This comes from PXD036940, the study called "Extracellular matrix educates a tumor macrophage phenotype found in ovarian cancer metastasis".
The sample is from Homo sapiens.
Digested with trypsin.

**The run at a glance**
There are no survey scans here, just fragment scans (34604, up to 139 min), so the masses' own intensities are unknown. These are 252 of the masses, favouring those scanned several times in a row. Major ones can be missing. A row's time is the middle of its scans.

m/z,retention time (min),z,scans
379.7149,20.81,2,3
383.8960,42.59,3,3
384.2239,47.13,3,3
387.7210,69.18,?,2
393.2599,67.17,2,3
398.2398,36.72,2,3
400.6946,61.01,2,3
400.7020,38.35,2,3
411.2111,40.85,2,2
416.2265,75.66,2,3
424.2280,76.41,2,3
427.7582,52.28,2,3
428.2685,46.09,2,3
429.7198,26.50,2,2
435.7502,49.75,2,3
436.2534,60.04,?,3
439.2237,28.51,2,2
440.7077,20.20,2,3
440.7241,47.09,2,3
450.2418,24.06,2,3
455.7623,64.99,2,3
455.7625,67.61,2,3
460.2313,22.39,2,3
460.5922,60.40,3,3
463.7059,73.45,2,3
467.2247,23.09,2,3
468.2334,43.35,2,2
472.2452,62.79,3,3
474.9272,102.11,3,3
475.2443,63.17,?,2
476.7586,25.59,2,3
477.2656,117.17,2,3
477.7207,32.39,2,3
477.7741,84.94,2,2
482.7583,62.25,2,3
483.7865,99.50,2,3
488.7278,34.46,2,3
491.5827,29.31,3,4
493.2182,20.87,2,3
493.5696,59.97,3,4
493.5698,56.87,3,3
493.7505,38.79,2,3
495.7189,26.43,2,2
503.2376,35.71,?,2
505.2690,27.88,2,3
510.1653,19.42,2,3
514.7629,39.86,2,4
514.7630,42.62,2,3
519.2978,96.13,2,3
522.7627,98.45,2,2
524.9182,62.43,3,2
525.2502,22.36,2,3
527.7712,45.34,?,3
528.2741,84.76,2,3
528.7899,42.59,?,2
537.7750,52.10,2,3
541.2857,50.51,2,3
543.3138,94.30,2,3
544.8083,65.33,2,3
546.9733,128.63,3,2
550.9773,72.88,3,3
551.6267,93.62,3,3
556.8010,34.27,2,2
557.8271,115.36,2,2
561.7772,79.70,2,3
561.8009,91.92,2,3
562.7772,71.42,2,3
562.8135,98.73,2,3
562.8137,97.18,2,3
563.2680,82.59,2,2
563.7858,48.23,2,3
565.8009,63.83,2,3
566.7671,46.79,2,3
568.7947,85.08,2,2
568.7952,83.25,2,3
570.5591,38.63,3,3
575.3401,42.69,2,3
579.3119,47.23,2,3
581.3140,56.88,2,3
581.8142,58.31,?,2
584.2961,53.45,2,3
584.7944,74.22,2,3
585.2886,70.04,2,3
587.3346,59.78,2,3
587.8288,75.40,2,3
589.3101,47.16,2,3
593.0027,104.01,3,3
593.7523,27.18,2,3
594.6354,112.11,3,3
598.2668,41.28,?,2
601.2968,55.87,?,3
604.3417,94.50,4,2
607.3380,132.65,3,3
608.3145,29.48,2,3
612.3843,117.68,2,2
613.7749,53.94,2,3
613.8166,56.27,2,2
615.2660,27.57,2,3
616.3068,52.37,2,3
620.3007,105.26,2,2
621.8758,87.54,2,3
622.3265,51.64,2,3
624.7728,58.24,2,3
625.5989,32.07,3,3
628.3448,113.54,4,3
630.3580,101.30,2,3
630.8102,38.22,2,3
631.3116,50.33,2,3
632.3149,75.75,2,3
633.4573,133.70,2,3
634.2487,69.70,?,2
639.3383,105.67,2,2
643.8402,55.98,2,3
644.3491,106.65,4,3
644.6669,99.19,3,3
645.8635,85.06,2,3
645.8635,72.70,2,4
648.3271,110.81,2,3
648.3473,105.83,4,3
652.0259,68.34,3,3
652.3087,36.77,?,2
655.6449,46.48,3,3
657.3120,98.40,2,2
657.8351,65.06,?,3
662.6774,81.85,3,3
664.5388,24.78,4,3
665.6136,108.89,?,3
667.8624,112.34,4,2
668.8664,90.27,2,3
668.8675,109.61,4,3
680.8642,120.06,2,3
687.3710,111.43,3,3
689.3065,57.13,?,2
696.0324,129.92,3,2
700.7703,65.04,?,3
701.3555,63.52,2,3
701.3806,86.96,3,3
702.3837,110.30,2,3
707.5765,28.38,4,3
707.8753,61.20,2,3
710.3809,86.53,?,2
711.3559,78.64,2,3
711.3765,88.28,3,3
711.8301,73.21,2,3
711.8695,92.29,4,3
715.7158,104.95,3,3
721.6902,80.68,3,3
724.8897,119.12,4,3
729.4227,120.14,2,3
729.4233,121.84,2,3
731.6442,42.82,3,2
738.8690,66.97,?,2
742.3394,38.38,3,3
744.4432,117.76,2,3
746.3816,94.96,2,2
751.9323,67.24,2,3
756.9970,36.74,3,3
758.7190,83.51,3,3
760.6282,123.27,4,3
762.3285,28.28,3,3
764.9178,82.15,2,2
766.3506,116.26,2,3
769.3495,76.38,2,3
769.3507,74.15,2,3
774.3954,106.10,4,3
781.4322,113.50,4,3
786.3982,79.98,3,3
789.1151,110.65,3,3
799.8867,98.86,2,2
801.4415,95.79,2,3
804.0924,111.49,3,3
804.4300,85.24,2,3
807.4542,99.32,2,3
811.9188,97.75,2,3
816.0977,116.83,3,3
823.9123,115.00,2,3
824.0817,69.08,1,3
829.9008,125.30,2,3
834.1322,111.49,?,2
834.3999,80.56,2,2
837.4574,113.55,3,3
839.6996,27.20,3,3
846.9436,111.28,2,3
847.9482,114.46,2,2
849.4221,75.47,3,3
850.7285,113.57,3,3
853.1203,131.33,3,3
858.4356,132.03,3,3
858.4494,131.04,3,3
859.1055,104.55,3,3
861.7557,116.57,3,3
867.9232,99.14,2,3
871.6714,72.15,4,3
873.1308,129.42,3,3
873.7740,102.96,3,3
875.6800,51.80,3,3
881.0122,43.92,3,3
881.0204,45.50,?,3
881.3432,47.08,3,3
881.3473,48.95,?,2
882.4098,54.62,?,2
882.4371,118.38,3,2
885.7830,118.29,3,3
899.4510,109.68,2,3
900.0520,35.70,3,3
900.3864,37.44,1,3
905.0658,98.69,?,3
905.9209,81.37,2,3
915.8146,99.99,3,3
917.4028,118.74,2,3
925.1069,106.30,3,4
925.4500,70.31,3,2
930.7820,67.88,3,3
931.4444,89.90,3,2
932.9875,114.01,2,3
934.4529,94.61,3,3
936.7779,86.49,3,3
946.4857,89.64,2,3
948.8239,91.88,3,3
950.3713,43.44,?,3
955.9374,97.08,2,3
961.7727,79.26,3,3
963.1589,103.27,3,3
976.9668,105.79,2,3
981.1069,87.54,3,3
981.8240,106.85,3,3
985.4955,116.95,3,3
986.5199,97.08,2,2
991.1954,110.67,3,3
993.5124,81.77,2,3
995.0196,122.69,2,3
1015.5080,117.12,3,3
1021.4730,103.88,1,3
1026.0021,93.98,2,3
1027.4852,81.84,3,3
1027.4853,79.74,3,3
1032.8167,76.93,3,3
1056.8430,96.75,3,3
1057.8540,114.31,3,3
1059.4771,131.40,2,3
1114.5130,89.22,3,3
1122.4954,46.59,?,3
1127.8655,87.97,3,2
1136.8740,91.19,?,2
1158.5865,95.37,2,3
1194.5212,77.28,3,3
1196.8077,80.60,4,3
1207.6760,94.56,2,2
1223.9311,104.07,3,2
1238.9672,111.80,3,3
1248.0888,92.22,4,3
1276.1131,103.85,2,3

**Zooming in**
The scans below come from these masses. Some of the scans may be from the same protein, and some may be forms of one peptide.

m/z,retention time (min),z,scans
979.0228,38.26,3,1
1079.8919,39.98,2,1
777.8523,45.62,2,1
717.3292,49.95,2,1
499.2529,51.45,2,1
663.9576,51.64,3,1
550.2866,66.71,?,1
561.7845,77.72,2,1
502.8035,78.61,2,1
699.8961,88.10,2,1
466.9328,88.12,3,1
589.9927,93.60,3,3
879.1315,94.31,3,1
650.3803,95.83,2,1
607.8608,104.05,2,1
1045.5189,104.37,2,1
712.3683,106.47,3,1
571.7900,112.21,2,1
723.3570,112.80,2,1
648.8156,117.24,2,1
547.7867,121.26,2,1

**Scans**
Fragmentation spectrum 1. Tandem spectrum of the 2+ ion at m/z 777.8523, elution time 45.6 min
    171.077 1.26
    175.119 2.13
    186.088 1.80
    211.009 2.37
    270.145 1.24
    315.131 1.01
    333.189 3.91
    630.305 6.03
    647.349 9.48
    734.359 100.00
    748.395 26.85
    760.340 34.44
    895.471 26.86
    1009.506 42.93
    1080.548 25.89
Interpreted peaks:
175.12: y1
333.19: y3
647.35: y6
748.40: y7
895.47: y8
1009.51: y9
1080.55: y10
186.09: b2
315.13: b3
Likeliest peptide: ANEC(cam)ANFTTNVSAR (prob. 99%)

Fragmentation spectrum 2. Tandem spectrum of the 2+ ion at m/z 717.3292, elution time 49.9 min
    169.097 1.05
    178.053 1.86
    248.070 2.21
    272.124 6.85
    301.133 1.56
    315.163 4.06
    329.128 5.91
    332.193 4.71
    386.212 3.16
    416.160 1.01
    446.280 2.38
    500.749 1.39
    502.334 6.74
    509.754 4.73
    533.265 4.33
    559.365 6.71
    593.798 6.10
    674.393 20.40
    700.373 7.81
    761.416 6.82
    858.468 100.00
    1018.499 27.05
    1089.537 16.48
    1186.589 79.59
Interpreted peaks:
502.33: y4
761.42: y7
858.47: y8
1018.50: y9
509.75: y9(2+)
1089.54: y10
1186.59: y11
593.80: y11(2+)
248.07: b2
416.16: b4
500.75: y9-18(2+)
169.10: internal PA
329.13: internal C(cam)PA
Likeliest peptide: SC(cam)PAC(cam)PGSN(deam)ITIR (prob. 95%)

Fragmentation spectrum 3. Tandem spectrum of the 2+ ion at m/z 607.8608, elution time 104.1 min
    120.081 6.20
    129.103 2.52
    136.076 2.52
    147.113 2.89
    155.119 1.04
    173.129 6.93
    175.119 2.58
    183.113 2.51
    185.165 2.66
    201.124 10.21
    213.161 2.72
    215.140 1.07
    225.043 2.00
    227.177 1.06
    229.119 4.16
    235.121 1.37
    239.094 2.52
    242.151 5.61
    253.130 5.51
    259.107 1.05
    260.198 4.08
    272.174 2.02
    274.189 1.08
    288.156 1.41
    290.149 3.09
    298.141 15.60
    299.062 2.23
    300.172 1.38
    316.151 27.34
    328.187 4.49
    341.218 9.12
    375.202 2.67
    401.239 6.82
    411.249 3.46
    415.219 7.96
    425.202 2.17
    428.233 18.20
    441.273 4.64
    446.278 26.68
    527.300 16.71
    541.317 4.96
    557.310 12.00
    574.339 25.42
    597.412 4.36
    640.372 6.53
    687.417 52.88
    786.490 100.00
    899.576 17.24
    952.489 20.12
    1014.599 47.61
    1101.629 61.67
Interpreted peaks:
147.11: y1
260.20: y2
446.28: y3
574.34: y4
687.42: y5
786.49: y6
899.58: y7
1014.60: y8
1101.63: y9
201.12: b2
316.15: b3
129.10: y1-18
557.31: y4-17
183.11: b2-18
298.14: b3-18
173.13: a2
288.16: a3
185.17: internal IV-28
213.16: internal IV
229.12: internal DI
242.15: internal IQ
272.17: internal WL-28
300.17: internal WL
328.19: internal DIV
341.22: internal VIQ
415.22: internal SDIV
428.23: internal IQW
441.27: internal DIVI
527.30: internal VIQW
541.32: internal IQWL
Likeliest peptide: LSDIVIQWLK (prob. 99%)

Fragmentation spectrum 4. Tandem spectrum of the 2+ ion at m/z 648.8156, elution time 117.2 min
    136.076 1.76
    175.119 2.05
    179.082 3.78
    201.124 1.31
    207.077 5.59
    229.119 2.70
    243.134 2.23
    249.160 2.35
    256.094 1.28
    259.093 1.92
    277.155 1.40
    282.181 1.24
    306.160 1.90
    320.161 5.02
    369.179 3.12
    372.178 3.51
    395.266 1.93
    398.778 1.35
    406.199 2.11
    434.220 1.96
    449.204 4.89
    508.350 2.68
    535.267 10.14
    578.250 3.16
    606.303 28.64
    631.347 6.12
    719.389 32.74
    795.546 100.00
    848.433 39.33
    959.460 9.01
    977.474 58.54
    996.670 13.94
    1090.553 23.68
Interpreted peaks:
175.12: y1
306.16: y2
434.22: y3
535.27: y4
606.30: y5
719.39: y6
848.43: y7
977.47: y8
1090.55: y9
207.08: b1
320.16: b2
449.20: b3
578.25: b4
959.46: y8-18
179.08: a1
243.13: internal LE
259.09: internal EE
372.18: internal LEE
136.08: immonium Y
Likeliest peptide: (carb)-YLEEIATQMR (prob. 85%)

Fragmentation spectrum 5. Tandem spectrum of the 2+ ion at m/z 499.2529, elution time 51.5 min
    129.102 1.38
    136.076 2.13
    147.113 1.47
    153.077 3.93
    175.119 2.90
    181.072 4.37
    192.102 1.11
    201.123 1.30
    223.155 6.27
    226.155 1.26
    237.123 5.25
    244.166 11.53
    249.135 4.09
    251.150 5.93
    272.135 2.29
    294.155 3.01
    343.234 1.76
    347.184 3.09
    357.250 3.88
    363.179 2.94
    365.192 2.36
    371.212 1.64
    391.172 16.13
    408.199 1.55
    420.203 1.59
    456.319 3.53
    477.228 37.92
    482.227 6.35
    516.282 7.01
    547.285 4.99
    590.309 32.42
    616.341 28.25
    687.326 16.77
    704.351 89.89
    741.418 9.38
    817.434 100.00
Interpreted peaks:
175.12: y1
420.20: y3
477.23: y4
590.31: y5
704.35: y6
817.43: y7
181.07: b1
294.16: b2
408.20: b3
272.14: y2-17
687.33: y6-17
391.17: b3-17
153.08: a1
Likeliest peptide: (carb)-HLNLGMNR (prob. 90%)

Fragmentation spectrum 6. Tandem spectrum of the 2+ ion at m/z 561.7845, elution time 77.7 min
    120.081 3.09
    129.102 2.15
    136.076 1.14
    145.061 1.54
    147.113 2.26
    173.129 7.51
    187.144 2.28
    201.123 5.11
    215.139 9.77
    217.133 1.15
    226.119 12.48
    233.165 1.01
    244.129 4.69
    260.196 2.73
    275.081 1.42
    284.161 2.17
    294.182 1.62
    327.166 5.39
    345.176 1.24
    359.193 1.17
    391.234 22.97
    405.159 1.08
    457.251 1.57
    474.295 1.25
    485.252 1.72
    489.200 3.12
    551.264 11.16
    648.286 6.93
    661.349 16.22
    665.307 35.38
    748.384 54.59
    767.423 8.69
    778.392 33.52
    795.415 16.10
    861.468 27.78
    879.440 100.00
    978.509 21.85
Interpreted peaks:
147.11: y1
294.18: y2
391.23: y3
551.26: y4
665.31: y5
778.39: y6
879.44: y7
978.51: y8
145.06: b1
244.13: b2
345.18: b3
129.10: y1-18
648.29: y5-17
226.12: b2-18
327.17: b3-18
173.13: internal VT-28
187.14: internal TI-28
201.12: internal VT
215.14: internal TI
275.08: internal NC(cam)
405.16: internal C(cam)PF
120.08: immonium F
Likeliest peptide: (carb)-TVTINC(cam)PFK (prob. 85%)

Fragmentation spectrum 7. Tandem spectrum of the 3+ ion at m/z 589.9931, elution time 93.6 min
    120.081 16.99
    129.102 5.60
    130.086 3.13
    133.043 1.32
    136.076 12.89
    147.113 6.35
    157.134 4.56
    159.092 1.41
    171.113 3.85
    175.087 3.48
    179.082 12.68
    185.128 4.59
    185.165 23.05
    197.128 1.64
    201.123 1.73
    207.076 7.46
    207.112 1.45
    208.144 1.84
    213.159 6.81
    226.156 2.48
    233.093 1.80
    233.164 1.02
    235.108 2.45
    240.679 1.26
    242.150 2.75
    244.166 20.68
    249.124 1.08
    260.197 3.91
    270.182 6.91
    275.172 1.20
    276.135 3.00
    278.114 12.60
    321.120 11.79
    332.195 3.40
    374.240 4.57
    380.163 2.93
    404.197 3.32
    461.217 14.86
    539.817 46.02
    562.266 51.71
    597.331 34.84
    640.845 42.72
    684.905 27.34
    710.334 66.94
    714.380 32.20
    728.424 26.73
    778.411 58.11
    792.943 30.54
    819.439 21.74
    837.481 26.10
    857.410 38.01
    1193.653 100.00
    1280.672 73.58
Interpreted peaks: none made
Likeliest peptide: not identified

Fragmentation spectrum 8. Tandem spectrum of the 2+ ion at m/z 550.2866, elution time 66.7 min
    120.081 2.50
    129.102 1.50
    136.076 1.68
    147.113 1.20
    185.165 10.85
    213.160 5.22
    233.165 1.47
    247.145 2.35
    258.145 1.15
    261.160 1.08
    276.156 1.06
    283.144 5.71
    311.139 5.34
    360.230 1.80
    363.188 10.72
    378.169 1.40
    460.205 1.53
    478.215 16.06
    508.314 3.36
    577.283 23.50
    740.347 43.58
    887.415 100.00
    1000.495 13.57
Interpreted peaks:
147.11: y1
276.16: y2
363.19: y3
478.22: y4
577.28: y5
740.35: y6
887.42: y7
1000.50: y8
213.16: b2
360.23: b3
129.10: y1-18
258.15: y2-18
460.21: y4-18
185.17: a2
233.17: internal LF-28
261.16: internal LF
283.14: internal FY-28
311.14: internal FY
378.17: internal YVD
120.08: immonium F
136.08: immonium Y
Likeliest peptide: VLFYVDSEK (prob. 99%)

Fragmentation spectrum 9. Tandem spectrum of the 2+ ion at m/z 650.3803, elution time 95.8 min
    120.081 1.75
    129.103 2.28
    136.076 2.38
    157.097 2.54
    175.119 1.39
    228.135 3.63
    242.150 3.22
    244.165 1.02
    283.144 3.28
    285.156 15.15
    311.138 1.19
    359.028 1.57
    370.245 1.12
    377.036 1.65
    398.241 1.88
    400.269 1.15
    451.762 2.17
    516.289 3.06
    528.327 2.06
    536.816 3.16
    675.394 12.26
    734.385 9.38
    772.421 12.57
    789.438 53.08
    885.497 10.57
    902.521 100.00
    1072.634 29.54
Interpreted peaks:
244.17: y2
400.27: y3
528.33: y4
675.39: y5
789.44: y6
902.52: y7
451.76: y7(2+)
1072.63: y9
536.82: y9(2+)
157.10: b1
228.14: b2
285.16: b3
398.24: b4
885.50: y7-17
129.10: a1
370.25: a4
242.15: internal AGI
120.08: immonium F
Likeliest peptide: (carb)-LAGIINFQRPK (prob. 85%)

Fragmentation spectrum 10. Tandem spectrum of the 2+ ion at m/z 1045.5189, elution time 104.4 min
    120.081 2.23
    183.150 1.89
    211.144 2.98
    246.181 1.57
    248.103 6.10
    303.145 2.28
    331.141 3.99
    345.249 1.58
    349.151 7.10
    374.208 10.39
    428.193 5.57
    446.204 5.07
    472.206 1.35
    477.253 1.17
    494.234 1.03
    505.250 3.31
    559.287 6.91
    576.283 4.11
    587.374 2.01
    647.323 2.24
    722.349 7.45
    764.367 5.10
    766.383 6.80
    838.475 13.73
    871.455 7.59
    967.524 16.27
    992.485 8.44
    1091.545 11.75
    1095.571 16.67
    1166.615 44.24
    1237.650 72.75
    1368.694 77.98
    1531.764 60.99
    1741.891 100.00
Interpreted peaks:
246.18: y2
345.25: y3
587.37: y5
838.48: y7
967.52: y8
1095.57: y9
1166.62: y10
1237.65: y11
1368.69: y12
1531.76: y13
766.38: y13(2+)
1741.89: y15
871.46: y15(2+)
248.10: b2
349.15: b3
446.20: b4
559.29: b5
722.35: b6
331.14: b3-18
428.19: b4-18
183.15: internal PL-28
211.14: internal PL
374.21: internal PLY
494.23: internal ENHL
505.25: internal PLYM
576.28: internal PLYMA
647.32: internal PLYMAA
120.08: immonium F
Likeliest peptide: (carb)-GFTPLYMAAQENHLEVVK (prob. 85%)

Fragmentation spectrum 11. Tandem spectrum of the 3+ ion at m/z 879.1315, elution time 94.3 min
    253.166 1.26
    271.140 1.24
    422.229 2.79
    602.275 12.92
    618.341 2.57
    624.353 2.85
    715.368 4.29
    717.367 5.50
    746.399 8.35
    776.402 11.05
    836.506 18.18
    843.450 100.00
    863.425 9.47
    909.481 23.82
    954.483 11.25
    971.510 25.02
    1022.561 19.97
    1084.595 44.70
Interpreted peaks:
618.34: y6
746.40: y8
843.45: y9
422.23: y9(2+)
971.51: y10
1084.60: y11
624.35: b5
909.48: b8
1022.56: b9
776.40: b14(2+)
954.48: y10-17
253.17: b2-17
271.14: internal VGN
Likeliest peptide: LRPEQLGDIC(cam)VGNVLQPGAGAIMAR (prob. 90%)

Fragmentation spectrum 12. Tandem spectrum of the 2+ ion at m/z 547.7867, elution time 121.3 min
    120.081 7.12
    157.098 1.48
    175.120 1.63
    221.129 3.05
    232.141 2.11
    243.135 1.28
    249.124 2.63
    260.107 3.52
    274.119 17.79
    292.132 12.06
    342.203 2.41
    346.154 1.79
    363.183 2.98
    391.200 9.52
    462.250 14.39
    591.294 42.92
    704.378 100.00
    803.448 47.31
Interpreted peaks:
175.12: y1
232.14: y2
363.18: y3
462.25: y4
591.29: y5
704.38: y6
803.45: y7
292.13: b2
391.20: b3
346.15: y3-17
274.12: b2-18
243.14: internal LE
342.20: internal VLE
120.08: immonium F
Likeliest peptide: (carb)-TFVLEVMGR (prob. 85%)

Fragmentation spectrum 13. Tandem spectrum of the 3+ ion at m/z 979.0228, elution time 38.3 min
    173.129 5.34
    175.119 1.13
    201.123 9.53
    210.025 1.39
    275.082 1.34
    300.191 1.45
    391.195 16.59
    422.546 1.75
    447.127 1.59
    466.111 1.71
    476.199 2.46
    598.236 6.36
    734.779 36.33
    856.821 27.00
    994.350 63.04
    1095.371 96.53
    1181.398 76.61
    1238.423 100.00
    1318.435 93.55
Interpreted peaks:
175.12: y1
391.20: y3
476.20: y7(2+)
598.24: y9(2+)
734.78: y12(2+)
856.82: y14(2+)
994.35: y16(2+)
1095.37: y18(2+)
1181.40: y20(2+)
1238.42: y21(2+)
1318.44: y22(2+)
201.12: b2
300.19: b3
173.13: a2
275.08: internal C(cam)N
447.13: internal C(cam)NGD
Likeliest peptide: SLVC(cam)NGDSDC(cam)DEDSADEDRC(cam)EDSER (prob. 99%)

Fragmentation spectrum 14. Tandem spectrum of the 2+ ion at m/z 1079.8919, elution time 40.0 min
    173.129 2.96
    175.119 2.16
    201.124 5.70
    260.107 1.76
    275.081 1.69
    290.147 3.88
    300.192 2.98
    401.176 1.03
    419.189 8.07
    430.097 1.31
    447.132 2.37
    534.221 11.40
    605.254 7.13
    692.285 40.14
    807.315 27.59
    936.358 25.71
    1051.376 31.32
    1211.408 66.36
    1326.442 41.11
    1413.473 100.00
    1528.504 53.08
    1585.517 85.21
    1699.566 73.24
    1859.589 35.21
Against scan 13, the neutral mass is about 776.28 Da lighter. Shared peaks include that scan's b2, b3 and y1.
Interpreted peaks:
175.12: y1
290.15: y2
419.19: y3
534.22: y4
605.25: y5
692.29: y6
807.32: y7
936.36: y8
1051.38: y9
1211.41: y10
1326.44: y11
1413.47: y12
1528.50: y13
1585.52: y14
1699.57: y15
1859.59: y16
201.12: b2
300.19: b3
401.18: y3-18
173.13: a2
260.11: internal VC(cam)
275.08: internal C(cam)N
447.13: internal C(cam)NGD
Likeliest peptide: SLVC(cam)NGDSDC(cam)DEDSADEDR (prob. 99%)

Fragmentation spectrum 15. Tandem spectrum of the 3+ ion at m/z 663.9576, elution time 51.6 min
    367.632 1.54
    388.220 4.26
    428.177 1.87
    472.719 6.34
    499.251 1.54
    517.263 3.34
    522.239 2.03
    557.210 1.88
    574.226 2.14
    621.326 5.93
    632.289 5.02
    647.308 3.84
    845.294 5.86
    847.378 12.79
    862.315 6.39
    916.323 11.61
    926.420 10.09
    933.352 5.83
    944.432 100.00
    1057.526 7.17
Interpreted peaks:
388.22: y4
517.26: y5
632.29: y6
847.38: y8
944.43: y9
472.72: y9(2+)
574.23: b5
862.32: b7
933.35: b8
499.25: y5-18
926.42: y9-18
845.29: b7-17
916.32: b8-17
428.18: internal PSQD
Likeliest peptide: WN(deam)NTGC(cam)QALPSQDEGPSK (prob. 45%); or WNN(deam)TGC(cam)QALPSQDEGPSK (prob. 40%)

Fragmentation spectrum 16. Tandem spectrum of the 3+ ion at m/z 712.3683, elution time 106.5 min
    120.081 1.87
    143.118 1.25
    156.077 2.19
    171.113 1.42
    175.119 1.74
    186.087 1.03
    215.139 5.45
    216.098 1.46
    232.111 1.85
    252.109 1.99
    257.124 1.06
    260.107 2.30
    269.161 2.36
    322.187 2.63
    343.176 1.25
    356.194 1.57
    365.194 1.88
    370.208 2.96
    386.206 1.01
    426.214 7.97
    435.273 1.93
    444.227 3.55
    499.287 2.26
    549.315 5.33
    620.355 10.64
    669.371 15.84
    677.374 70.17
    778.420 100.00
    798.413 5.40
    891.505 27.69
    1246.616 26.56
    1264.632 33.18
Interpreted peaks:
175.12: y1
322.19: y2
435.27: y3
549.32: y4
620.36: y5
677.37: y6
778.42: y7
891.51: y8
1264.63: y13
171.11: b2
386.21: b4
499.29: b5
1246.62: y13-18
143.12: a2
186.09: internal AN
215.14: internal IT
216.10: internal TN
232.11: internal C(cam)V-28
260.11: internal C(cam)V
356.19: internal GANL
120.08: immonium F
Likeliest peptide: GITNLC(cam)VIGGDGSLTGANLFR (prob. 65%); or GITNLC(cam)VIGGDGSLTGANIFR (prob. 35%)

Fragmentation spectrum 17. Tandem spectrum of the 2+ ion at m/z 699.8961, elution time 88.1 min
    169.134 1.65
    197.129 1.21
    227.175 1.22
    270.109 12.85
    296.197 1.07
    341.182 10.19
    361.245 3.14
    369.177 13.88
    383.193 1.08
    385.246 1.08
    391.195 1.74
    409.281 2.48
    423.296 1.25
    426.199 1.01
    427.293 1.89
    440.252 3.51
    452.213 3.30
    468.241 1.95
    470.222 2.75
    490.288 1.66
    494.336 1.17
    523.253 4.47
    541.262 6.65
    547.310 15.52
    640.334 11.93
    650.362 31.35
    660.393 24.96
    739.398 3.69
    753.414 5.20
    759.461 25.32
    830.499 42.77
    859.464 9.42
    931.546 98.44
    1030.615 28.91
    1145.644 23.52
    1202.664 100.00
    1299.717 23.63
Interpreted peaks:
361.25: y3
490.29: y4
547.31: y5
660.39: y6
759.46: y7
830.50: y8
931.55: y9
1030.62: y10
1145.64: y11
1202.66: y12
1299.72: y13
650.36: y13(2+)
197.13: b2
369.18: b4
468.24: b5
640.33: b7
739.40: b8
169.13: a2
341.18: a4
440.25: a5
270.11: internal PGN(deam)
385.25: internal TAVL
470.22: internal PGN(deam)VT
541.26: internal PGN(deam)VTA
Likeliest peptide: VPGN(deam)VTAVLGETLK (prob. 99%)

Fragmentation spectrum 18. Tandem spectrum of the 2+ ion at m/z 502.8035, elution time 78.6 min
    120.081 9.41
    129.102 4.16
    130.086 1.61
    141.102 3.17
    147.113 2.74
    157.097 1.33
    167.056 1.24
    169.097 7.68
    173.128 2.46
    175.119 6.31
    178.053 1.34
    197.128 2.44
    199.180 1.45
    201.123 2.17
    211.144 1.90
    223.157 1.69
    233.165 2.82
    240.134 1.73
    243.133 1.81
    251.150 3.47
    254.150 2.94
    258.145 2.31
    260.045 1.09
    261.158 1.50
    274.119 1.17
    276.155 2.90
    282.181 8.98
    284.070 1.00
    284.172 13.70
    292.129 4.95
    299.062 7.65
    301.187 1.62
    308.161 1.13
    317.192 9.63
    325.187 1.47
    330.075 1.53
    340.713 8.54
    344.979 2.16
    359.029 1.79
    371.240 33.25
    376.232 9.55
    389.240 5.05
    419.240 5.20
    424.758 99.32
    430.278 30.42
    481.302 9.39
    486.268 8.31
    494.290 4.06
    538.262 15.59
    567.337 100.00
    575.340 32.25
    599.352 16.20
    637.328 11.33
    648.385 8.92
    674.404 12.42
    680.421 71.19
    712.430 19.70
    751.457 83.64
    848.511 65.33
Interpreted peaks:
175.12: y1
317.19: y3
430.28: y4
567.34: y5
284.17: y5(2+)
680.42: y6
340.71: y6(2+)
751.46: y7
376.23: y7(2+)
848.51: y8
424.76: y8(2+)
157.10: b1
254.15: b2
325.19: b3
129.10: a1
494.29: parent-17(2+)
141.10: internal PA-28
169.10: internal PA
223.16: internal LH-28
251.15: internal LH
282.18: internal PAL
419.24: internal PALH
Likeliest peptide: (carb)-LPALHIAAR (prob. 85%)

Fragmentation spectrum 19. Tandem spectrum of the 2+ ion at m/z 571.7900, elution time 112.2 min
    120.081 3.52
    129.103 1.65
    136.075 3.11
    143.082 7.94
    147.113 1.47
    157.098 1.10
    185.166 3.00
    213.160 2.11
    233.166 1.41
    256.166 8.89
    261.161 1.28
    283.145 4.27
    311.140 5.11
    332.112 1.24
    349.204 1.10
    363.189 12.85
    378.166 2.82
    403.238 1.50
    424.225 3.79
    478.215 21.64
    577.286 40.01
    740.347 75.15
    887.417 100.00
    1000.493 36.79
Against scan 8, the neutral mass is about 43.01 Da heavier. The peaks in common include that scan's y1, y3, y4, y5, y6, y7 and y8. Shifted by that mass: scan 8's b2 to 256.17, b3 to 403.24.
Interpreted peaks:
147.11: y1
363.19: y3
478.22: y4
577.29: y5
740.35: y6
887.42: y7
1000.49: y8
143.08: b1
256.17: b2
403.24: b3
129.10: y1-18
233.17: internal LF-28
261.16: internal LF
283.15: internal FY-28
311.14: internal FY
332.11: internal DSE
378.17: internal YVD
424.23: internal LFY
120.08: immonium F
136.08: immonium Y
Likeliest peptide: (carb)-VLFYVDSEK (prob. 85%)

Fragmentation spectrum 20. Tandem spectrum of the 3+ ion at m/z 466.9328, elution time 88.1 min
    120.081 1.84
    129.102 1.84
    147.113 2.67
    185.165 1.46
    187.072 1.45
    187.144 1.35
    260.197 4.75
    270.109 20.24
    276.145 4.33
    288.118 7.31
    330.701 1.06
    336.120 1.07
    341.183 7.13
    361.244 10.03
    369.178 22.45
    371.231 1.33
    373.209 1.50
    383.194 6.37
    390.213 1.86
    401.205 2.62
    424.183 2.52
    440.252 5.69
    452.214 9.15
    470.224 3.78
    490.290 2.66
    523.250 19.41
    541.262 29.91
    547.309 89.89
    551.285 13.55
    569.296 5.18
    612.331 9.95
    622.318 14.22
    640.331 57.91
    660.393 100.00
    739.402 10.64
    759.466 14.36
Same neutral mass as scan 17, at another charge and at about the same time. The peaks in common include scan 17's b4, b7, b8, y3, y4, y5, y6 and y7.
Interpreted peaks:
147.11: y1
260.20: y2
361.24: y3
490.29: y4
547.31: y5
660.39: y6
330.70: y6(2+)
759.47: y7
369.18: b4
569.30: b6
640.33: b7
739.40: b8
129.10: y1-18
371.23: y7-18(2+)
551.29: b6-18
622.32: b7-18
341.18: a4
187.07: internal GE
270.11: internal PGN(deam)
288.12: internal GET
401.21: internal LGET
470.22: internal PGN(deam)VT
541.26: internal PGN(deam)VTA
Likeliest peptide: VPGN(deam)VTAVLGETLK (prob. 95%)

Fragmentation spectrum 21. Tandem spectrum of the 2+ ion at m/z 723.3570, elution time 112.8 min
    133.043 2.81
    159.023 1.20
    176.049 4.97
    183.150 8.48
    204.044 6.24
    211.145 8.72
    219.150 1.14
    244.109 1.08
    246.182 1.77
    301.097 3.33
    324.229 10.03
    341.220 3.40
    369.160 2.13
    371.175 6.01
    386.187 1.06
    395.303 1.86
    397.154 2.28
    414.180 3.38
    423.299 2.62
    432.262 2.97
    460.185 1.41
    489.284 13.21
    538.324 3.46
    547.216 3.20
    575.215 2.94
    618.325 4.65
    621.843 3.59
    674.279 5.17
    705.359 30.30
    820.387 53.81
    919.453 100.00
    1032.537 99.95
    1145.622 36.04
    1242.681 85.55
Interpreted peaks:
246.18: y2
432.26: y3
489.28: y4
618.33: y5
705.36: y6
820.39: y7
919.45: y8
1032.54: y9
1145.62: y10
1242.68: y11
621.84: y11(2+)
204.04: b1
301.10: b2
414.18: b3
176.05: a1
386.19: a3
183.15: internal PL-28
211.15: internal PL
244.11: internal GW
324.23: internal PLL
423.30: internal PLLV
460.19: internal SEGW
538.32: internal PLLVD
133.04: immonium C(cam)
Likeliest peptide: (carb)-C(cam)PLLVDSEGWVK (prob. 90%)

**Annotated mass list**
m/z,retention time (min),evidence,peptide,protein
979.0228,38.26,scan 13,SLVC(cam)NGDSDC(cam)DEDSADEDRC(cam)EDSER,C7
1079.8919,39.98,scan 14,SLVC(cam)NGDSDC(cam)DEDSADEDR,C7
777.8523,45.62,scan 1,ANEC(cam)ANFTTNVSAR,ANK1
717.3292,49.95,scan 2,SC(cam)PAC(cam)PGSN(deam)ITIR,MPO
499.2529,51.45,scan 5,(carb)-HLNLGMNR,RSU1
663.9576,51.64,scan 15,WN(deam)NTGC(cam)QALPSQDEGPSK (site uncertain),PIGR
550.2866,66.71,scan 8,VLFYVDSEK,C7
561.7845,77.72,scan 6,(carb)-TVTINC(cam)PFK,PIGR
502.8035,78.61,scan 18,(carb)-LPALHIAAR,ANK1 (or a close relative)
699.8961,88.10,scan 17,VPGN(deam)VTAVLGETLK,PIGR
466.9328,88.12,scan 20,VPGN(deam)VTAVLGETLK,PIGR
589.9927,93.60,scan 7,not assigned,-
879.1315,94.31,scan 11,LRPEQLGDIC(cam)VGNVLQPGAGAIMAR,ACAA1
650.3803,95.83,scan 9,(carb)-LAGIINFQRPK,PSMD12
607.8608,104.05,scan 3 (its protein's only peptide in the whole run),LSDIVIQWLK,VTCN1 (rests on one peptide)
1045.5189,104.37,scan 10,(carb)-GFTPLYMAAQENHLEVVK,ANK1 (or a close relative)
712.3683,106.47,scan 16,GITNLC(cam)VIGGDGSLTGANLFR (I or L uncertain),PFKP (or a close relative)
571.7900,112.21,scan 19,(carb)-VLFYVDSEK,C7
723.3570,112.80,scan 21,(carb)-C(cam)PLLVDSEGWVK,PIGR
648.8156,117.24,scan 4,(carb)-YLEEIATQMR,PFKP
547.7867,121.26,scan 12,(carb)-TFVLEVMGR,PFKP (or a close relative)

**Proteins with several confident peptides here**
- Scans 1, 10 and 18: 3 peptides of Ankyrin-1 (ANK1, P16157). These scans cover residues 111-128, 174-182 and 1197-1210 of its 1881 residues. 2 of the peptides could also come from a close relative.
- Scans 4, 12 and 16: 3 peptides of ATP-dependent 6-phosphofructokinase, platelet type (PFKP, Q01813). These scans cover residues 118-138, 211-219 and 487-496 of its 784 residues. 2 of the peptides could also come from a close relative.
- Scans 6, 15, 17, 20 and 21: 4 peptides of Polymeric immunoglobulin receptor (PIGR, P01833). These scans cover residues 147-155, 395-406, 466-479 and 498-515 of its 764 residues.
- Scans 8, 13, 14 and 19: 3 peptides of Complement component C7 (C7, P10643). These scans cover residues 100-124 and 315-323 of its 843 residues.